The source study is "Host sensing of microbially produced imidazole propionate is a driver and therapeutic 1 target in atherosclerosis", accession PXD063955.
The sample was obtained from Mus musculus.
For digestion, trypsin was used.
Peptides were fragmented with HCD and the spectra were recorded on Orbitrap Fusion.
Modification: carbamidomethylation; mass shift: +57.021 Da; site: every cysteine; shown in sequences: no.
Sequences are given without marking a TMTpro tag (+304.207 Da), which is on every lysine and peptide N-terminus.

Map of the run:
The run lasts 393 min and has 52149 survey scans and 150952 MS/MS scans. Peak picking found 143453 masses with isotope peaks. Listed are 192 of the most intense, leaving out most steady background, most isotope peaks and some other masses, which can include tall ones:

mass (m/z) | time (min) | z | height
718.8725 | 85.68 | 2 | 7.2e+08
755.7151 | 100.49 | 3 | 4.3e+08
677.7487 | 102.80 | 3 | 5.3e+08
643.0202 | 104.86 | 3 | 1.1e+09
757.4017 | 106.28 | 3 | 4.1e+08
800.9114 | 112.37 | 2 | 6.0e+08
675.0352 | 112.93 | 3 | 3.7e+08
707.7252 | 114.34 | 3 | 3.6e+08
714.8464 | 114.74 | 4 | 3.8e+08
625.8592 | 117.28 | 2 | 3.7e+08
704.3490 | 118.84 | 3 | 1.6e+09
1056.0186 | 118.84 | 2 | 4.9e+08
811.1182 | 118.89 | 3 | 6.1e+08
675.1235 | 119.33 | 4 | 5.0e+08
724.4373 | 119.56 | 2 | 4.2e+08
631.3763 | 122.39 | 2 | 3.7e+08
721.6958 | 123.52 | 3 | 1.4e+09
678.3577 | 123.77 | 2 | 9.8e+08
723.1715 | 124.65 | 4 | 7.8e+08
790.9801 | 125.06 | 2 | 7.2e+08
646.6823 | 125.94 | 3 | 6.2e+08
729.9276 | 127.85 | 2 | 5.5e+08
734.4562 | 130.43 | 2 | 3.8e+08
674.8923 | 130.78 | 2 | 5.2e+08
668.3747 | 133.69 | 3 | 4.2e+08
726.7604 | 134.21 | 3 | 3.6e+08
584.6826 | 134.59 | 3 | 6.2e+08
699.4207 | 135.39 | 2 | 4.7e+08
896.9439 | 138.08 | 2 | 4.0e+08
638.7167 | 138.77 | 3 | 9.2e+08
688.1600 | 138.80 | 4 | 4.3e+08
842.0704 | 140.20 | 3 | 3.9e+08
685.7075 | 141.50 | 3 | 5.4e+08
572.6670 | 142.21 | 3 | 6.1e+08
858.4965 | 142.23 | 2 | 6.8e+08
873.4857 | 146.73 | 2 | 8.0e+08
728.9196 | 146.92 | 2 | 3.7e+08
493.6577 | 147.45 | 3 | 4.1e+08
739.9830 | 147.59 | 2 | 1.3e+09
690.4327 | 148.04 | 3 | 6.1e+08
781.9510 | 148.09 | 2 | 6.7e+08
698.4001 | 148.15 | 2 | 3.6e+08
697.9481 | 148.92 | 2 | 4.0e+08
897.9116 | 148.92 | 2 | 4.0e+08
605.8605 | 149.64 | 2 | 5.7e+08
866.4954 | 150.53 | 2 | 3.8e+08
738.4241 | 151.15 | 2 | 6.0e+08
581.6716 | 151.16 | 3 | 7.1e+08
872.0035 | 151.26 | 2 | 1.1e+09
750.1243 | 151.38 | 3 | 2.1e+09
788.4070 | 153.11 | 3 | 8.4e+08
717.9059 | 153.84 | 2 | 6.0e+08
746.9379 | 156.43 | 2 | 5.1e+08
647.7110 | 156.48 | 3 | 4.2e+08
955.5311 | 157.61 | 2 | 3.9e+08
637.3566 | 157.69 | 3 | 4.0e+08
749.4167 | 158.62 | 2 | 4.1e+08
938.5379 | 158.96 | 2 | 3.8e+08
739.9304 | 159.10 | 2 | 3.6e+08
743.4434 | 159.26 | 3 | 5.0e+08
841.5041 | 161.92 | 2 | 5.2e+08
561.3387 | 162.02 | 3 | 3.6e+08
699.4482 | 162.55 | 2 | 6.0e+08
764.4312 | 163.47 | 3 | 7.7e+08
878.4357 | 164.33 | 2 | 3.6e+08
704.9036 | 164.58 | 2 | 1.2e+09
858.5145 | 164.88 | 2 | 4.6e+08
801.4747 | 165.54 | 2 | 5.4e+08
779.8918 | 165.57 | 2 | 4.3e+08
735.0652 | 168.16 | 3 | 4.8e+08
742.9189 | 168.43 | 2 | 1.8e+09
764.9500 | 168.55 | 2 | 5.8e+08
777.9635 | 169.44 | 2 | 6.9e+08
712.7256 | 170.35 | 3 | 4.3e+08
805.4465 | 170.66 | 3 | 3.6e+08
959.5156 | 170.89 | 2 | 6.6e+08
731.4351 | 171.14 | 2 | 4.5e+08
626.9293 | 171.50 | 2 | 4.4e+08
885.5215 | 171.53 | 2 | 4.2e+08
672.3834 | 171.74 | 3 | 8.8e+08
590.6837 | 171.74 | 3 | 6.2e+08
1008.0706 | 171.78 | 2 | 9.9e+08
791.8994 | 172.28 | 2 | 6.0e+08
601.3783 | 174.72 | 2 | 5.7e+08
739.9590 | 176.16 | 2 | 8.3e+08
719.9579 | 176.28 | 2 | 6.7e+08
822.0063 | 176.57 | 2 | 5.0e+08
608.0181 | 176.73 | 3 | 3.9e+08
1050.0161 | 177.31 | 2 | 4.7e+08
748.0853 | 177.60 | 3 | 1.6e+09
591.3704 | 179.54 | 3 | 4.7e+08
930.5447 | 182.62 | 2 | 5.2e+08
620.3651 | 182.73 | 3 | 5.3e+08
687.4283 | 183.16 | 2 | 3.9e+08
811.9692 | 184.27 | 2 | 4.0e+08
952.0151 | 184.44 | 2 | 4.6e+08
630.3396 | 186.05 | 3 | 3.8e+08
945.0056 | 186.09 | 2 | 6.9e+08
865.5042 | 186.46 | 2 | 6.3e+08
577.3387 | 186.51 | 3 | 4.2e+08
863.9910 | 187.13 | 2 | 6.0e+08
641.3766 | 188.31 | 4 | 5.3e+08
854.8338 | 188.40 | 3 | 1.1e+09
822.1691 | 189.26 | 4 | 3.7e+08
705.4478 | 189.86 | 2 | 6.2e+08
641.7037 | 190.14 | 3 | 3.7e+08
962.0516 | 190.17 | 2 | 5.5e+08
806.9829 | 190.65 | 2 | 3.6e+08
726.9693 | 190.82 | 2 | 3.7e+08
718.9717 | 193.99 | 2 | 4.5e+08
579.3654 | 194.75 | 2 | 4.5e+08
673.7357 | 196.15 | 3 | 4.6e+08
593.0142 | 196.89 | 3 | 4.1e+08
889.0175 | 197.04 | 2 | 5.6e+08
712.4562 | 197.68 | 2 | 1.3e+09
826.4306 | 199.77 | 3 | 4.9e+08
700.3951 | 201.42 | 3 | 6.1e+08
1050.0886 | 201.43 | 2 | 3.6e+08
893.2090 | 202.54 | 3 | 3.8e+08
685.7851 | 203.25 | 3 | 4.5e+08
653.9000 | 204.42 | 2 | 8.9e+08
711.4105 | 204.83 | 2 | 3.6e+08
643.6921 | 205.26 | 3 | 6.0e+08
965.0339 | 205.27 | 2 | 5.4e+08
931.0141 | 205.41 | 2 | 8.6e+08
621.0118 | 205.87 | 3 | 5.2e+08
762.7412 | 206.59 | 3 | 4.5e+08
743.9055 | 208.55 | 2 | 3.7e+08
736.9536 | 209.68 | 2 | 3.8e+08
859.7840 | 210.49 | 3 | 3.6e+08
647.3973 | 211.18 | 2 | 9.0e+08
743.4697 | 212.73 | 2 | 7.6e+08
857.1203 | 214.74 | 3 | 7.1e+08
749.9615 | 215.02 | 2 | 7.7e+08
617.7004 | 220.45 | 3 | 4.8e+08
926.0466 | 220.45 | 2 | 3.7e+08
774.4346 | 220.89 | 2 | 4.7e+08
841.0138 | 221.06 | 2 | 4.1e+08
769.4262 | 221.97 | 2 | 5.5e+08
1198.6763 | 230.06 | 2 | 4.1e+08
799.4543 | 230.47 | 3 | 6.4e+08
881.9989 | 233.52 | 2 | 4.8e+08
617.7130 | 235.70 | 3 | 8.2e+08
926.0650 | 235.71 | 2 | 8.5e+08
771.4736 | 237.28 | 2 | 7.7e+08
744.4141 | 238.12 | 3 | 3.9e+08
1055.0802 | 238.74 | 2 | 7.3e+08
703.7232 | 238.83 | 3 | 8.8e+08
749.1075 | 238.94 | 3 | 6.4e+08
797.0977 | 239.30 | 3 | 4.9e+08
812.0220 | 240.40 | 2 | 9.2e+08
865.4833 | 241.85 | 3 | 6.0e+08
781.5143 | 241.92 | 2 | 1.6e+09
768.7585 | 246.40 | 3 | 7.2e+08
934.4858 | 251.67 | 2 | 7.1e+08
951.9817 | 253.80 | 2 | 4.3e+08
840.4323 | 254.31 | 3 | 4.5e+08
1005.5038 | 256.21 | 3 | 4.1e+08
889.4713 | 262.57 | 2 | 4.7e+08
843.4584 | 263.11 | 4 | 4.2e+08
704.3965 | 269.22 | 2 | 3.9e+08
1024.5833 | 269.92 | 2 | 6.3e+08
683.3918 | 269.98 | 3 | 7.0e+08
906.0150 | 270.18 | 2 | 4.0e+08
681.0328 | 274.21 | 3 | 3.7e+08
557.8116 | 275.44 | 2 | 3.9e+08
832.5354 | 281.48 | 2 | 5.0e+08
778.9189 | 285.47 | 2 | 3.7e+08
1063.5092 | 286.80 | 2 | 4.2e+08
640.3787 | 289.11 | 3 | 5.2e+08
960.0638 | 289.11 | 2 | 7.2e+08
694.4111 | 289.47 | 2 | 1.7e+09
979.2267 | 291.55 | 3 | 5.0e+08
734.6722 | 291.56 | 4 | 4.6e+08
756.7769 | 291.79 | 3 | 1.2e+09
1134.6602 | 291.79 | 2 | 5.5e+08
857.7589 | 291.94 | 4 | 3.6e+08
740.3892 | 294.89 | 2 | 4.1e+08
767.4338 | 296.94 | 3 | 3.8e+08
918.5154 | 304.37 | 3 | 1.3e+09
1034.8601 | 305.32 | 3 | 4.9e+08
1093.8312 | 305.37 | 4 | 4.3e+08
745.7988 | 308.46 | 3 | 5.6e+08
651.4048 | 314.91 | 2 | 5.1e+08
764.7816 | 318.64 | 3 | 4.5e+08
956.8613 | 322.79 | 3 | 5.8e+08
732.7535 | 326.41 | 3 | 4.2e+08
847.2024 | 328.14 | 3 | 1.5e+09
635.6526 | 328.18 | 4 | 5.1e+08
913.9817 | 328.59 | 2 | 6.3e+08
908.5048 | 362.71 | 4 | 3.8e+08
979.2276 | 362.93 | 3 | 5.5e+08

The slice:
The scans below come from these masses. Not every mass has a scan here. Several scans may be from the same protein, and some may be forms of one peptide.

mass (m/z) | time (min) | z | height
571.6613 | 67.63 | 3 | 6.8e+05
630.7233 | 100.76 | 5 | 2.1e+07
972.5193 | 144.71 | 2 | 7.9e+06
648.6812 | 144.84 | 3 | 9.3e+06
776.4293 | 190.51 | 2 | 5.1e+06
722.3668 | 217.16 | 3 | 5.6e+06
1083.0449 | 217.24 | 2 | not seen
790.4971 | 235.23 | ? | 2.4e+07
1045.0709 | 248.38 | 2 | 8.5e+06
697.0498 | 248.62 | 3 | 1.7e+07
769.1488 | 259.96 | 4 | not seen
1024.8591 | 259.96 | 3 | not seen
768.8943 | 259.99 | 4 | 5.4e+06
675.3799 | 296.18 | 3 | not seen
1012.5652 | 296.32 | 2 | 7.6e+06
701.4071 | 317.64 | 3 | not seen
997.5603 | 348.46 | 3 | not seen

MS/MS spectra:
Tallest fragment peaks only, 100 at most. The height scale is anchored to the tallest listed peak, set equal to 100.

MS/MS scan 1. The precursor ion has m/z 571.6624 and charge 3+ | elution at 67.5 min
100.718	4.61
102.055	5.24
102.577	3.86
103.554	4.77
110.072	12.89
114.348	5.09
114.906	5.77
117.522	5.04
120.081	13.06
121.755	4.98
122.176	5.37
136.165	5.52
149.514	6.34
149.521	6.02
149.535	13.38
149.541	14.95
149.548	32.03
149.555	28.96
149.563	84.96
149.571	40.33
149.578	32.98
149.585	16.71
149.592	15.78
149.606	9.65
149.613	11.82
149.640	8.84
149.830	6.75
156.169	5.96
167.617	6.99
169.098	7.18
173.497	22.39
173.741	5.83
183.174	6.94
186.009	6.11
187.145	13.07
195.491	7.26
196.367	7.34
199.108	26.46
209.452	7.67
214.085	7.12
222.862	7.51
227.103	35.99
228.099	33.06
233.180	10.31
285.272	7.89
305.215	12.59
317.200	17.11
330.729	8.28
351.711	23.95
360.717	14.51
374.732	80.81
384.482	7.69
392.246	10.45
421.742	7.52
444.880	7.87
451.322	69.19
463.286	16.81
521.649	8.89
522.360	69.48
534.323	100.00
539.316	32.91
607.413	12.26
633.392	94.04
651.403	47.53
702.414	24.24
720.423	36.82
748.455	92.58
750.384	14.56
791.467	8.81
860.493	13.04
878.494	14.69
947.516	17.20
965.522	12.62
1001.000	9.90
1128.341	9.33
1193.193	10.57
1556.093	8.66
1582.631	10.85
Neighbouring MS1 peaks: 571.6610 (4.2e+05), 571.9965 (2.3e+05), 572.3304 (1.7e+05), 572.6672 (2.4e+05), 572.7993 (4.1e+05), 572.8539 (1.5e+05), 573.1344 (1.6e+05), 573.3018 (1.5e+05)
Leading candidate: SAAVSASSPEAK - near certain, 99%
Ions assigned:
immonium E	102.06
int(PE-CO)	199.11
int(PE)	227.10
whole tag	305.22
y3-H2O^2	317.20
y4^2	374.73
b1	392.25
y1	451.32
b2	463.29
y2	522.36
b3	534.32
b4	633.39
y3	651.40
b5-H2O	702.41
b5	720.42
y4	748.46
b6	791.47
b7	878.49
b8-H2O	947.52
b8	965.52

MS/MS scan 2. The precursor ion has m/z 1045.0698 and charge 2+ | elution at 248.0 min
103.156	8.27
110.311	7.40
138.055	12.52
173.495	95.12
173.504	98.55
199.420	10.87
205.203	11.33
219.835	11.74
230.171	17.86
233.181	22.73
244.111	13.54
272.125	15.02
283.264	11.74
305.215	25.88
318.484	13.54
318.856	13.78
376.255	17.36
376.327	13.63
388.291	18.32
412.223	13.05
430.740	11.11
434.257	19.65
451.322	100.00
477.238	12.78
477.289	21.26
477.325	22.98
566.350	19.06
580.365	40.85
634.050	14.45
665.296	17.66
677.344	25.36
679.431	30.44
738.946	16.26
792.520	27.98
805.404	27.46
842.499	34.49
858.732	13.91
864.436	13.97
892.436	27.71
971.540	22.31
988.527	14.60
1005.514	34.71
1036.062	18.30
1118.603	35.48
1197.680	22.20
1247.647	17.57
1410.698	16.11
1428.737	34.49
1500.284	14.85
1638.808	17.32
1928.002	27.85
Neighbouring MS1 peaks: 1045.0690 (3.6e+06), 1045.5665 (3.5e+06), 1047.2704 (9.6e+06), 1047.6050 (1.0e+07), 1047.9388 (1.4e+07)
Leading candidate: ENEQSLLEYLDK - near certain, 99%
Ions assigned:
whole tag	305.22
b1	434.26
y1	451.32
y2	566.35
b3	677.34
y3	679.43
b4	805.40
y4	842.50
a5	864.44
b5	892.44
y5	971.54
b6	1005.51
prec-H2O^2	1036.06
b7	1118.60
b8	1247.65
b9	1410.70
b11	1638.81

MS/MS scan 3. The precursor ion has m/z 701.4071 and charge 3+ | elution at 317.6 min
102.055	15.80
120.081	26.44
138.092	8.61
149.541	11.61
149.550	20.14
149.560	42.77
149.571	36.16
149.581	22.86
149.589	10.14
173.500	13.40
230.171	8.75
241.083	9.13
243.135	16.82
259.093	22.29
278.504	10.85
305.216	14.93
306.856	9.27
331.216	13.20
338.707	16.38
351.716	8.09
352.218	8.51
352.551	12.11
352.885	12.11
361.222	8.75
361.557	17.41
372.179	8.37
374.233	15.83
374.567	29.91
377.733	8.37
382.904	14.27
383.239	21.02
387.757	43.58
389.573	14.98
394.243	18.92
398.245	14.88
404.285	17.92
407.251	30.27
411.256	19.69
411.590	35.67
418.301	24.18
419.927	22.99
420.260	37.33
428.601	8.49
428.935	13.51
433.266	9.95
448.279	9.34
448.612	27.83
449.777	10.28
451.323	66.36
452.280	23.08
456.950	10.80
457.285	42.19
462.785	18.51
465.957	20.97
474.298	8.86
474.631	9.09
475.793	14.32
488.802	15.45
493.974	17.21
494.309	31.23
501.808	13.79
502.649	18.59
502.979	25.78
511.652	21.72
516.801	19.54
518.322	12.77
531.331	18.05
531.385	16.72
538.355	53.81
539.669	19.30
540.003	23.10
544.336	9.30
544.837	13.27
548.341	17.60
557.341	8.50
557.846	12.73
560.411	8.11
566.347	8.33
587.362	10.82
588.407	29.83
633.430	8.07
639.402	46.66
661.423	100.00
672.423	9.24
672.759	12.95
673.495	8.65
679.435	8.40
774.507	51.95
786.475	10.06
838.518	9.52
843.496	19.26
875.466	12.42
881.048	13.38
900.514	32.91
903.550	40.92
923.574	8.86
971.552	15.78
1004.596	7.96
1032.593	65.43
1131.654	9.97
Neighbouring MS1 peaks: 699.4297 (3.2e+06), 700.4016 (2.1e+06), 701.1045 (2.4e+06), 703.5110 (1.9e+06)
Leading candidate: VSGLLEEVAGGFTSK - near certain, 99%
Ions assigned:
immonium E	102.06
immonium F	120.08
whole tag	305.22
int(LEE)	372.18
b1	404.29
y1	451.32
y2	538.36
b3	548.34
a4	633.43
y3	639.40
b4	661.42
b5	774.51
y4	786.48
y5	843.50
y6	900.51
b6	903.55
y7	971.55
a7	1004.60
b7	1032.59
b8	1131.65

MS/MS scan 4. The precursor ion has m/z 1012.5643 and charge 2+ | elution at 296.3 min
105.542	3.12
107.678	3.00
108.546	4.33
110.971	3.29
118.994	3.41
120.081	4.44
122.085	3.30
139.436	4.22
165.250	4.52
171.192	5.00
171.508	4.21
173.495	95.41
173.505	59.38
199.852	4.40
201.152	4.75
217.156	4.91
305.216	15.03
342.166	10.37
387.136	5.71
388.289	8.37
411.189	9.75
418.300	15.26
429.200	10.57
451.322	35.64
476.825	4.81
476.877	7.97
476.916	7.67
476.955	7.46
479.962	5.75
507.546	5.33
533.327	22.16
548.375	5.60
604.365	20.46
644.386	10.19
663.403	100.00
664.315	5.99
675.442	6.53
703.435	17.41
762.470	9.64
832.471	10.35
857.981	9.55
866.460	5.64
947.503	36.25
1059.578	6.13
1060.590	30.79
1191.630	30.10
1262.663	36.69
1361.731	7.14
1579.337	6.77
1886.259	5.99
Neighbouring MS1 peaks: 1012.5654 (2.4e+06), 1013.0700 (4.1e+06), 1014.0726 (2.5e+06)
Leading candidate: LDAVEDLMAVPDK - near certain, 99%
Ions assigned:
whole tag	305.22
b1	418.30
y1	451.32
b2	533.33
b3	604.37
y3	663.40
a4	675.44
b4	703.44
y4	762.47
b5	832.47
b6	947.50
b7	1060.59
b8	1191.63
b9	1262.66
b10	1361.73

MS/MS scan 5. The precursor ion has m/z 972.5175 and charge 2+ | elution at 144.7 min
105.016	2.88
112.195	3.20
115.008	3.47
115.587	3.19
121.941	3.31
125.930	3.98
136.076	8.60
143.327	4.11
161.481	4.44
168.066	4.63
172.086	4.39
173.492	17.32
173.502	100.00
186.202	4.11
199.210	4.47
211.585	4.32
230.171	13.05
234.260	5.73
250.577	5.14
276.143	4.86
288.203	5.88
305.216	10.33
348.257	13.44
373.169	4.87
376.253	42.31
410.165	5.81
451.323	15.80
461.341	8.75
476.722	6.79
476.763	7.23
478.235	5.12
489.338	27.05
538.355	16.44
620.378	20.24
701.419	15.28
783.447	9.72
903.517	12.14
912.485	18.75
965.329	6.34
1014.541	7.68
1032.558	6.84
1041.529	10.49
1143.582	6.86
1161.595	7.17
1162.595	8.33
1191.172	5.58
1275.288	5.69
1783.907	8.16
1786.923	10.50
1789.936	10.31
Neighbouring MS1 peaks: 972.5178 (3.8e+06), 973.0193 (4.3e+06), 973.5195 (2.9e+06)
Leading candidate: AIMYEETTYSK - near certain, 99%
Ions assigned:
immonium Y	136.08
whole tag	305.22
a1	348.26
b1	376.25
y1	451.32
a2	461.34
b2	489.34
y2	538.36
b3	620.38
y3	701.42
b4	783.45
y5	903.52
b5	912.49
y6-H2O	1014.54
y6	1032.56
b6	1041.53
y7-H2O	1143.58
y7	1161.60
y7 isotope	1162.60

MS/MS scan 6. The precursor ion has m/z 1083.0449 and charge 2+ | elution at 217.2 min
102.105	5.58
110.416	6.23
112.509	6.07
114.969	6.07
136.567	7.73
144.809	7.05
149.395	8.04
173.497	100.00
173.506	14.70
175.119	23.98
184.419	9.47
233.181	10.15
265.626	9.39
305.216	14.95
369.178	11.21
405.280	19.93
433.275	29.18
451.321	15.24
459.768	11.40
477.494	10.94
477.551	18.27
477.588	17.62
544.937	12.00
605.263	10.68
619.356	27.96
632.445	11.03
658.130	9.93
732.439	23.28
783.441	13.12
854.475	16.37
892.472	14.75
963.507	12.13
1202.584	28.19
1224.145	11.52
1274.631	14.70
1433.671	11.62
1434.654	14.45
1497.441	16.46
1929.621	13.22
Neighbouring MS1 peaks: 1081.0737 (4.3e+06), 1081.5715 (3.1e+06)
Leading candidate: QWLCAPLCSPSAISDR - very likely, 90%
Ions assigned:
y1	175.12
whole tag	305.22
a1	405.28
b1	433.28
b2	619.36
b3	732.44
b4	892.47
b5	963.51
y11	1202.58
y13	1433.67

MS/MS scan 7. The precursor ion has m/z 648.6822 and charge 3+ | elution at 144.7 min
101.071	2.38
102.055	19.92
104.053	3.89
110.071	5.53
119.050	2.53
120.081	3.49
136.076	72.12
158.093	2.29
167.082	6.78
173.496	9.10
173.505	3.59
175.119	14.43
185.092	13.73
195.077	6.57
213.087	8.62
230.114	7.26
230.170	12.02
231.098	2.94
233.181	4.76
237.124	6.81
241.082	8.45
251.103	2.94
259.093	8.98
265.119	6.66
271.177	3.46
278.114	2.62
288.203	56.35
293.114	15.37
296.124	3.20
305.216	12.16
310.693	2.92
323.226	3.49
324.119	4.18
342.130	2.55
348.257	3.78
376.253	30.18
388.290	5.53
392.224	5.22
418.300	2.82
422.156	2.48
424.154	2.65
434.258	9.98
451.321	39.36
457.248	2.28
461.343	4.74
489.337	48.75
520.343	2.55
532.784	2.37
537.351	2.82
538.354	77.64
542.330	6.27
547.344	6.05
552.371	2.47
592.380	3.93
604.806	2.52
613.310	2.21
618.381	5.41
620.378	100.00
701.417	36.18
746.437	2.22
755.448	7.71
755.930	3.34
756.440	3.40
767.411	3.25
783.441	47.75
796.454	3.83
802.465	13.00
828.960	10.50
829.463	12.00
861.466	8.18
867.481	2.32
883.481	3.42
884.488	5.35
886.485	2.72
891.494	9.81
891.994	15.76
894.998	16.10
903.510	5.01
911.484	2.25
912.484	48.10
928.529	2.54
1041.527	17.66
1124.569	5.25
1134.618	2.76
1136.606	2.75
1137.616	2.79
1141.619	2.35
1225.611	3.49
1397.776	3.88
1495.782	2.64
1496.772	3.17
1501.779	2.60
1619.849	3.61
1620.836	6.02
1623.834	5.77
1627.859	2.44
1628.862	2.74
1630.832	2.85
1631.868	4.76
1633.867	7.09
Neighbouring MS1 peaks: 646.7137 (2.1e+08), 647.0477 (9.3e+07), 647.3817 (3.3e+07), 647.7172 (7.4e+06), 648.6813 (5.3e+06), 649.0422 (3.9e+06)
The same neutral mass as scan 5, at another charge and at about the same time. Recurring here: scan 5's b3, b4, b5, b6, y1, y2, y3 and y5.
Leading candidate: AIMYEETTYSK - near certain, 99%
Ions assigned:
immonium E	102.06
immonium M	104.05
immonium Y	136.08
int(ET-H2O)	213.09
int(ET)	231.10
int(TY-CO)	237.12
int(EE-H2O)	241.08
int(YS)	251.10
int(EE)	259.09
int(TY)	265.12
int(YE)	293.11
whole tag	305.22
a1	348.26
b1	376.25
int(YEE)	422.16
int(MYE)	424.15
y1	451.32
a2	461.34
b2	489.34
y2-H2O	520.34
y2	538.35
a3	592.38
b3	620.38
y3	701.42
a4	755.45
b4	783.44
y4	802.47
a5	884.49
y5-NH3	886.49
y5	903.51
b5	912.48
b6	1041.53
b7-H2O	1124.57
b8-H2O	1225.61

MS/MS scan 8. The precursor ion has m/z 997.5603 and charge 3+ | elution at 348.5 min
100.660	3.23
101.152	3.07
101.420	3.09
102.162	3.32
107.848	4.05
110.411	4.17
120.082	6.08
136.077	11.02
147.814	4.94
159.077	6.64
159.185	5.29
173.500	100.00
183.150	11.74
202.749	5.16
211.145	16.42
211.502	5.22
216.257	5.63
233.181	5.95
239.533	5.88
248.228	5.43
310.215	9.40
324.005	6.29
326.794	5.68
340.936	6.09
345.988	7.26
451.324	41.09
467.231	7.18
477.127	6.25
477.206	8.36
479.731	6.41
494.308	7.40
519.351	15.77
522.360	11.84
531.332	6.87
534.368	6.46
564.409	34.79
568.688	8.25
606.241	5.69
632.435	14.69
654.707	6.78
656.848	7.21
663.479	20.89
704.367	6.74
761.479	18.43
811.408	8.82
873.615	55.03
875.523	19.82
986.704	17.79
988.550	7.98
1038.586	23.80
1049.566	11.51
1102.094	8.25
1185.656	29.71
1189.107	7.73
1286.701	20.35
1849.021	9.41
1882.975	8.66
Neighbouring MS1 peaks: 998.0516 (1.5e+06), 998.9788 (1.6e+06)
Leading candidate: TLLEGGYFTGN(deam)GDSSTVLPLVLK - likely, 80%; alternatively TLLEGGYFTGNGDSSTVLPLVLK at M+1 - long shot, 10%
A deamidated peptide is hard to tell from a heavier isotope of the unmodified one.
Ions assigned (best match):
immonium F	120.08
immonium Y	136.08
int(TG)	159.08
int(LP-CO)	183.15
int(LP)	211.15
int(VLP)	310.22
y1	451.32
b2	519.35
y2	564.41
b3	632.44
y3	663.48
b4	761.48
y5	873.62
b6	875.52
y6	986.70
b7	1038.59
b8	1185.66
b9	1286.70

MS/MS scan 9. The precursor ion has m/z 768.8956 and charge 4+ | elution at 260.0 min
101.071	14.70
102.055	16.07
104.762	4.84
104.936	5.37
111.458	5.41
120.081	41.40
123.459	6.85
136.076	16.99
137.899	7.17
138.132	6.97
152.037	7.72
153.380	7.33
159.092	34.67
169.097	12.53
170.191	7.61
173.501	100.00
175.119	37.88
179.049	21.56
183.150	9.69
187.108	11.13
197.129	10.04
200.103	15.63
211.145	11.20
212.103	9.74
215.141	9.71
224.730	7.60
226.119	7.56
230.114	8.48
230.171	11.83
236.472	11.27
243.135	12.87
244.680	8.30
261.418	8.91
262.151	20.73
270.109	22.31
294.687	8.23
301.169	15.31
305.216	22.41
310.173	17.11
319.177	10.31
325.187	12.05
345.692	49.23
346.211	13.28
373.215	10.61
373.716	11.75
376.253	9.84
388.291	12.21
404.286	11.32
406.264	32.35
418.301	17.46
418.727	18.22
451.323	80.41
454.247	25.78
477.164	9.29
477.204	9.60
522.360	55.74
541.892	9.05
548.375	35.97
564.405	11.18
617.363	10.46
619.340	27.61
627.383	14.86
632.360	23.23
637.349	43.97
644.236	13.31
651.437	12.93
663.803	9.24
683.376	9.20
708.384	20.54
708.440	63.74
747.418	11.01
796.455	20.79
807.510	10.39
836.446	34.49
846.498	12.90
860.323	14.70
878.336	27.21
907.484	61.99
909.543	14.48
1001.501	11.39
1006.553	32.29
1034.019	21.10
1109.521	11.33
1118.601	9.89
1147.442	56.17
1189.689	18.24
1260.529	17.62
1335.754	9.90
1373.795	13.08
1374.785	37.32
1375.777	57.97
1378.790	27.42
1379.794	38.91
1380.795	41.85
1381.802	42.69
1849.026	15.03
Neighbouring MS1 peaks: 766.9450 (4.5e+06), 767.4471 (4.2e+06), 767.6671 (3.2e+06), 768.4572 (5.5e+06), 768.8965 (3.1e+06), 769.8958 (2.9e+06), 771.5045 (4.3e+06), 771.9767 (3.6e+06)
Leading candidate: ASSSAQAVPPSSCDFSPGDLVWAK - very likely, 90%
Ions assigned:
immonium Q	101.07
immonium F	120.08
immonium W	159.09
int(PGD)	270.11
whole tag	305.22
y3-NH3^2	346.21
b1	376.25
y1	451.32
y2	522.36
b4-H2O	619.34
b4	637.35
int(PPSSCD)	644.24
b5	708.38
y3	708.44
y4	807.51
b6	836.45
b7	907.48
b8	1006.55
y16^2	1034.02
y8	1189.69
Likely also present: SGAYLIPLLER [z=2] - y1 175.12, y5 627.38, b4 683.38, b5 796.46, b6 909.54

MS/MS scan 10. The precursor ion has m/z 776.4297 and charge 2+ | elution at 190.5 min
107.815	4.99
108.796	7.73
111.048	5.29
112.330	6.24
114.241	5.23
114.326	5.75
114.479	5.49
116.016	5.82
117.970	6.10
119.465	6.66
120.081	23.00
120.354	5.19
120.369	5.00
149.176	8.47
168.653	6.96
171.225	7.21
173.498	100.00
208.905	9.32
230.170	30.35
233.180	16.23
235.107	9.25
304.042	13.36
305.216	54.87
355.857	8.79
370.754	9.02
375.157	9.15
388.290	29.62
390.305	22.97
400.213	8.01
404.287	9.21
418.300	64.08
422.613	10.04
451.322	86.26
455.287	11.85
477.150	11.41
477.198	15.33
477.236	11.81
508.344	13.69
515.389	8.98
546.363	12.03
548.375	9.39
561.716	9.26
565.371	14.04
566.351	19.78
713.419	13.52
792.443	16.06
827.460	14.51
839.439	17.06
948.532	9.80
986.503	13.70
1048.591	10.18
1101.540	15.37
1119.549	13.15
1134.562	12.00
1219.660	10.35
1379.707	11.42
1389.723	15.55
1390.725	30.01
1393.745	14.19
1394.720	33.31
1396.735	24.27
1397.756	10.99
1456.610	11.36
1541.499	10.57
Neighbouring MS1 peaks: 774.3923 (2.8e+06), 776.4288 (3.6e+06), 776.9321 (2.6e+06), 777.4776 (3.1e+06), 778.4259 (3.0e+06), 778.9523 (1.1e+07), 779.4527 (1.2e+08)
Leading candidate: LFCNFDK - near certain, 99%
Ions assigned:
immonium F	120.08
whole tag	305.22
a1	390.31
b1	418.30
y1	451.32
b2	565.37
y2	566.35
y3	713.42
y4	827.46
b4	839.44
b6	1101.54
y6	1134.56

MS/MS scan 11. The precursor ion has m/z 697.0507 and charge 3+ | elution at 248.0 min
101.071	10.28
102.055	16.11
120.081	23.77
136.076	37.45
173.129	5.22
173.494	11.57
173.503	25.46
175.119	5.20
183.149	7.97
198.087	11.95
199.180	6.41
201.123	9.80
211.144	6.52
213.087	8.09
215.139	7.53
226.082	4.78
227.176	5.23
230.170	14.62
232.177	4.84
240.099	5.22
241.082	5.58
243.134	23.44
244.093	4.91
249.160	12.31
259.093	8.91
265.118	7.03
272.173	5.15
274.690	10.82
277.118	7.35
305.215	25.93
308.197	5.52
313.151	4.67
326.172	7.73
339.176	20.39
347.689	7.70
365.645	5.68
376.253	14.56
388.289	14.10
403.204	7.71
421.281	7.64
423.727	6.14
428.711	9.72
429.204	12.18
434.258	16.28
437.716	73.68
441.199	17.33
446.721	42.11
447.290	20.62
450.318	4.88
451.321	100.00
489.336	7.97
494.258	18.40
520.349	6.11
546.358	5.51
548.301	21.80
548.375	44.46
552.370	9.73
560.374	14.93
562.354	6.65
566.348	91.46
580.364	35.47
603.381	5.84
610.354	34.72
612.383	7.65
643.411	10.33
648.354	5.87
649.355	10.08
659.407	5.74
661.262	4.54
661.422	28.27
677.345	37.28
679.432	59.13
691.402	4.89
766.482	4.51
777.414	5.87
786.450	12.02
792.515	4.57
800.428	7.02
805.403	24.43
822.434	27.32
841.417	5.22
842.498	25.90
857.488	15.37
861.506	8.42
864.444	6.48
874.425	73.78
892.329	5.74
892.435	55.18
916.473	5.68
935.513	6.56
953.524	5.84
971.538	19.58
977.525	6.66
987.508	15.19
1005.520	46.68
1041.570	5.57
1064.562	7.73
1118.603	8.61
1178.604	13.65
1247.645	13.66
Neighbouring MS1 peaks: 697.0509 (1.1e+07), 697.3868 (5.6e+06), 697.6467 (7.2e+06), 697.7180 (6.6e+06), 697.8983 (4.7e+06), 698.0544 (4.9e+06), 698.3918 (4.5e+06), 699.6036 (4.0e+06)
The same neutral mass as scan 2, at another charge and at about the same time. The peaks in common include that scan's b6, b7, b8, y1, y2, y3, y4 and y5.
Leading candidate: ENEQSLLEYLDK - near certain, 99%
Ions assigned:
immonium Q	101.07
immonium E	102.06
immonium Y	136.08
int(SL-CO)	173.13
int(LL-CO)	199.18
int(SL)	201.12
int(LE-CO)	215.14
int(NE-H2O)	226.08
int(LL)	227.18
int(LE)	243.13
int(NE)	244.09
whole tag	305.22
b1	434.26
y1	451.32
b2	548.30
y2	566.35
a3	649.36
y3-H2O	661.42
b3	677.35
y3	679.43
a4	777.41
b4	805.40
y4	842.50
a5	864.44
b5-H2O	874.43
b5	892.44
y5-H2O	953.52
y5	971.54
a6	977.53
b6-H2O	987.51
b6	1005.52
b7	1118.60
b8	1247.65
Likely also present: AAYPDLENPPLIVTPSQQPK [z=4] - b2 447.29, y2 548.38, b3 610.35, b5 822.43, b6 935.51, b7 1064.56, b8 1178.60

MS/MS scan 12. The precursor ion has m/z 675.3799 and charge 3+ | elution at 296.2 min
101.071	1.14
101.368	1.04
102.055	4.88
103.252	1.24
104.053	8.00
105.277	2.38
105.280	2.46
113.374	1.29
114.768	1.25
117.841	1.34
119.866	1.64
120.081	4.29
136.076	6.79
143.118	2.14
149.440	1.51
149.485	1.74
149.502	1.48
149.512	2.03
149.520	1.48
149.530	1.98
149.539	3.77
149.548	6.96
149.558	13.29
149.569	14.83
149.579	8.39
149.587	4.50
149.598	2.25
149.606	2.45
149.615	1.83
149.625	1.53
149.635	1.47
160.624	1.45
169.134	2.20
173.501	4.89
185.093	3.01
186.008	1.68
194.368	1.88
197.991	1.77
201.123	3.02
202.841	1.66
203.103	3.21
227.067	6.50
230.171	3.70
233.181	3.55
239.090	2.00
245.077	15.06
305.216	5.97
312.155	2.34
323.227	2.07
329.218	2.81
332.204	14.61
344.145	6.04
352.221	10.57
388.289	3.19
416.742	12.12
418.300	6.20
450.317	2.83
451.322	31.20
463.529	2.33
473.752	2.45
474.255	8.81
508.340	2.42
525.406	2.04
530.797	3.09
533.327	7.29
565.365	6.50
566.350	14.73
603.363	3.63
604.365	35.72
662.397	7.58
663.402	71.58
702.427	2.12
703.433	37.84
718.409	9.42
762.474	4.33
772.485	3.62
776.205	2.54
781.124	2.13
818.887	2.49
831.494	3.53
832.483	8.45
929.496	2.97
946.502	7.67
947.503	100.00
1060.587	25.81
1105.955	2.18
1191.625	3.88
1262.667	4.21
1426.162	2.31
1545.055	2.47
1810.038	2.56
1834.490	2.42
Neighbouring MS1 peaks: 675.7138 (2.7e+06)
The same neutral mass as scan 4, at another charge and at about the same time. Recurring here: scan 4's b5, b6, b7, b8, b9, y1, y3 and y4.
Leading candidate: LDAVEDLMAVPDK - near certain, 99%
Ions assigned:
immonium E	102.06
immonium M	104.05
int(ED-H2O)	227.07
int(ED)	245.08
whole tag	305.22
int(VPD)	312.16
y3^2	332.20
int(VED)	344.15
b1	418.30
y1	451.32
b2	533.33
y2	566.35
b3	604.37
y3	663.40
b4	703.43
y4	762.47
b5	832.48
b6-H2O	929.50
b6	947.50
b7	1060.59
b8	1191.63
b9	1262.67

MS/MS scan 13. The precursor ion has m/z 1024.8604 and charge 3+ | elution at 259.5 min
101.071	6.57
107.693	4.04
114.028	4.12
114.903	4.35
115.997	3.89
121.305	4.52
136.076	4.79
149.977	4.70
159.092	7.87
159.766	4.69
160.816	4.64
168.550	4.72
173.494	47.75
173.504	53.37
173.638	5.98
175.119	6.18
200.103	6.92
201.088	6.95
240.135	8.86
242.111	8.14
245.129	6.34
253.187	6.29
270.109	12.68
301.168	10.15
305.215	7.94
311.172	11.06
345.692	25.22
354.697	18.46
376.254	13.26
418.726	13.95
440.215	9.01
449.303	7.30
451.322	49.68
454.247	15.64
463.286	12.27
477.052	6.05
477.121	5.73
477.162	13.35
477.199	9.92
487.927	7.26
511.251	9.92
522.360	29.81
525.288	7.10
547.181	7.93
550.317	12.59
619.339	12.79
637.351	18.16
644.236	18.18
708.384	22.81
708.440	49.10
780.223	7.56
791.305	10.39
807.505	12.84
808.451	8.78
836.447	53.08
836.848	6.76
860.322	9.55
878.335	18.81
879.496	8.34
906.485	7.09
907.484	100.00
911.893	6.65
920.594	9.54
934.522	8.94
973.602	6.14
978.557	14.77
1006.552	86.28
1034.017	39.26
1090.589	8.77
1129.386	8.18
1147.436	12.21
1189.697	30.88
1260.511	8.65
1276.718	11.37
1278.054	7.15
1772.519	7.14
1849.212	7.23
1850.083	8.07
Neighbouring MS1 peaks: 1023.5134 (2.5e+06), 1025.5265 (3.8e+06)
The same neutral mass as scan 9, at another charge and at about the same time. The peaks in common include scan 9's b7, b8, y1, y2, y3, y4, y8 and y16^2.
Leading candidate: ASSSAQAVPPSSCDFSPGDLVWAK - near certain, 99%
Ions assigned:
immonium Q	101.07
immonium W	159.09
int(AQ)	200.10
int(PGD)	270.11
whole tag	305.22
b1	376.25
y1	451.32
b2	463.29
y2	522.36
int(PSSCD)	547.18
b3	550.32
b4-H2O	619.34
b4	637.35
int(PPSSCD)	644.24
b5	708.38
y3	708.44
y4	807.51
a6	808.45
b6	836.45
a7	879.50
b7	907.48
y5	920.59
a8	978.56
b8	1006.55
y16^2	1034.02
y8	1189.70
y9	1276.72

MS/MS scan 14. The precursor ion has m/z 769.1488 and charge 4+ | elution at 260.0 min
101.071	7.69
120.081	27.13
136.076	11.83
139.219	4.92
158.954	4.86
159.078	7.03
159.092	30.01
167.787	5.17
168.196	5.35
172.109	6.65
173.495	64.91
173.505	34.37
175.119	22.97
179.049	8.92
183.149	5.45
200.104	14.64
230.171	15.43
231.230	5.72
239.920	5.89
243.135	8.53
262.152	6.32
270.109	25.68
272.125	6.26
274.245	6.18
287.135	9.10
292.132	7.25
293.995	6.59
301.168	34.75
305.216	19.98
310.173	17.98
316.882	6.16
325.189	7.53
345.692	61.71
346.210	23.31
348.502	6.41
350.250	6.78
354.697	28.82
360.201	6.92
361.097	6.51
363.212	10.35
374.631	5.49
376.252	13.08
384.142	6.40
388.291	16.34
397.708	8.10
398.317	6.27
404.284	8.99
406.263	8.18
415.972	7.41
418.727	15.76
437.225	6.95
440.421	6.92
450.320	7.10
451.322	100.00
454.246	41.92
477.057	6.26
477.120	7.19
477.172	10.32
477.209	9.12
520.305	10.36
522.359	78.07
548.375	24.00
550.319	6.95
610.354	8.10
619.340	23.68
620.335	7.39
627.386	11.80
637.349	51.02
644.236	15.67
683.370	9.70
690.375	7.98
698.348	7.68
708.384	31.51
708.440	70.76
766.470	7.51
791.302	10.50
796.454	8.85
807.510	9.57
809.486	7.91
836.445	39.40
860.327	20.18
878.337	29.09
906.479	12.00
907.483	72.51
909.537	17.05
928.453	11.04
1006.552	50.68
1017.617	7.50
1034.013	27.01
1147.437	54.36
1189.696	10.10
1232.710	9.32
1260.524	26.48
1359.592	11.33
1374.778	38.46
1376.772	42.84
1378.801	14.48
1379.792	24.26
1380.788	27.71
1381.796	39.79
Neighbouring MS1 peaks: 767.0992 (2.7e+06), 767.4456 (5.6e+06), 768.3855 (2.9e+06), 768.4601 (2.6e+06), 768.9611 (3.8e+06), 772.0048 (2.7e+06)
Leading candidate: ASSSAQAVPPSSCDFSPGDLVWAK at M+1 - near certain, 99%
Ions assigned:
immonium Q	101.07
immonium F	120.08
immonium W	159.09
int(PGD)	270.11
int(PSS)	272.13
int(SAQ)	287.14
whole tag	305.22
y3-NH3^2	346.21
b1	376.25
y1	451.32
y2	522.36
b3	550.32
b4-H2O	619.34
b4	637.35
int(PPSSCD)	644.24
b5-H2O	690.38
b5	708.38
y3	708.44
y4	807.51
b6	836.45
b7	907.48
y14-NH3^2	928.45
b8	1006.55
y6-H2O	1017.62
y16^2	1034.01
y8	1189.70

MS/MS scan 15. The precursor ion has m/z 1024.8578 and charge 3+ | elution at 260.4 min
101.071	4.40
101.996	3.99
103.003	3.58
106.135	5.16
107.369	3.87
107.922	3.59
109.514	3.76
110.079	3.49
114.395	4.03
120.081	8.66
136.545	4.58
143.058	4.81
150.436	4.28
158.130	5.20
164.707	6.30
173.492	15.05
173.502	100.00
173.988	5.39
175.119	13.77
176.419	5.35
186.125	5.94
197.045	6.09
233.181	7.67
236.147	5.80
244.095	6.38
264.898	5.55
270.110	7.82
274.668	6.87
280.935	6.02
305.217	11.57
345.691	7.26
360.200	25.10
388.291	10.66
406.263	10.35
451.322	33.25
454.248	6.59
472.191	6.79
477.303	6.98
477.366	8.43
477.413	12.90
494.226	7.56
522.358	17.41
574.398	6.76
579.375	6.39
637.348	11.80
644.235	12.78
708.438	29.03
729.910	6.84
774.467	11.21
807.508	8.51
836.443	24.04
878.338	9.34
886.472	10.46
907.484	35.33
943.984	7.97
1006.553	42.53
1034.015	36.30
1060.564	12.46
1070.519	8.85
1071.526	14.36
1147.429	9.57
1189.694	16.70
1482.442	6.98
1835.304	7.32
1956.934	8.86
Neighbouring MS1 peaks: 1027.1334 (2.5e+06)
The same neutral mass as scan 9, at another charge and at about the same time. The peaks in common include scan 9's b7, b8, y1, y2, y3, y4, y8 and y16^2.
Leading candidate: ASSSAQAVPPSSCDFSPGDLVWAK - very likely, 90%
Ions assigned:
immonium Q	101.07
immonium F	120.08
int(PGD)	270.11
whole tag	305.22
y1	451.32
y2	522.36
b4	637.35
int(PPSSCD)	644.24
y3	708.44
y4	807.51
b6	836.44
b7	907.48
b8	1006.55
y16^2	1034.02
y8	1189.69

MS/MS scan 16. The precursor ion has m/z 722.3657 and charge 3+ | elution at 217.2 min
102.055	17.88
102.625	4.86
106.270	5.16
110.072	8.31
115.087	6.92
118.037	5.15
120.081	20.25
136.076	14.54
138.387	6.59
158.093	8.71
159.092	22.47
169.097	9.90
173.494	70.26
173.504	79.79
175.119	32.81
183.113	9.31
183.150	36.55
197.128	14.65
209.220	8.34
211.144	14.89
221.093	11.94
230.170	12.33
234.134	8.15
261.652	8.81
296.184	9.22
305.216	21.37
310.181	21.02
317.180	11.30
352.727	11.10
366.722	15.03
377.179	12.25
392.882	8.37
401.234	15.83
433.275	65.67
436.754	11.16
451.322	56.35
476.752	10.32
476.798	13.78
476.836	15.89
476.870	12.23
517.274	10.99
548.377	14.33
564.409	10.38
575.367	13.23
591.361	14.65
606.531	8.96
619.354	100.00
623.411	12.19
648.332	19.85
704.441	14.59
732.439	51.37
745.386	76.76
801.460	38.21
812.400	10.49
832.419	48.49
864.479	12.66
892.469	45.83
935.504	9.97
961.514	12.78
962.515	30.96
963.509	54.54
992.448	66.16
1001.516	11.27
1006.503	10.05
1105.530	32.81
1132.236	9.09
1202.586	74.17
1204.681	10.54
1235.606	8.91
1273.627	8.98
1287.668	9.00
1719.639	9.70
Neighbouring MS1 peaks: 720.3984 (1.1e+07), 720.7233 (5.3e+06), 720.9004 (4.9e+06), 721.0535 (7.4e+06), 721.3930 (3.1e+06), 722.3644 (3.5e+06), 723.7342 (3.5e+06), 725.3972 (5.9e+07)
Same neutral mass as scan 6, in a different charge state and at about the same time. The peaks in common include that scan's b1, b2, b3, b4, b5, y1 and y11.
Leading candidate: QWLCAPLCSPSAISDR - near certain, 99%
Ions assigned:
y1-NH3	158.09
immonium W	159.09
int(AP)	169.10
y1	175.12
int(PL-CO)	183.15
int(PL)	211.14
whole tag	305.22
y3	377.18
b1	433.28
a2	591.36
b2	619.35
y6	648.33
a3	704.44
b3	732.44
y7	745.39
y8	832.42
a4	864.48
b4	892.47
b5	963.51
y9	992.45
y10	1105.53
y11	1202.59
y12	1273.63

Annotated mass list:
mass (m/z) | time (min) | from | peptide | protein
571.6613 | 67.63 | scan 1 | SAAVSASSPEAK | Msh6
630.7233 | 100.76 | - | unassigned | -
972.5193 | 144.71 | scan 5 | AIMYEETTYSK | Msh6
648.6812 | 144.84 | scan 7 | AIMYEETTYSK | Msh6
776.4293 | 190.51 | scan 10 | LFCNFDK | Msh6
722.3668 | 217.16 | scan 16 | QWLCAPLCSPSAISDR | Msh6
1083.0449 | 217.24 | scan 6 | QWLCAPLCSPSAISDR | Msh6
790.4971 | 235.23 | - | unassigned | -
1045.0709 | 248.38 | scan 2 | ENEQSLLEYLDK | Msh6
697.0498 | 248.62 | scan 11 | ENEQSLLEYLDK | Msh6
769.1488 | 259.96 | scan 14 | ASSSAQAVPPSSCDFSPGDLVWAK at M+1 | Msh6
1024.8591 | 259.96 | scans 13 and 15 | ASSSAQAVPPSSCDFSPGDLVWAK | Msh6
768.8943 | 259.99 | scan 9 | ASSSAQAVPPSSCDFSPGDLVWAK | Msh6
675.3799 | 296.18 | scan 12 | LDAVEDLMAVPDK | Msh6
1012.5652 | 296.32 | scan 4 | LDAVEDLMAVPDK | Msh6
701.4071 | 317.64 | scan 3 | VSGLLEEVAGGFTSK | Msh6
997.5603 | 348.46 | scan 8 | TLLEGGYFTGN(deam)GDSSTVLPLVLK (uncertain) | Msh6

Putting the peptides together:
- Scans 1, 2, 3, 4, 5, 6, 7, 8, 9, 10, 11, 12, 13, 14, 15 and 16: 9 peptides of DNA mismatch repair protein Msh6 (Msh6, P54276). These scans cover residues 56-67, 76-99, 635-657, 773-801, 839-849, 868-882, 943-954 and 1033-1039 of its 1358 residues.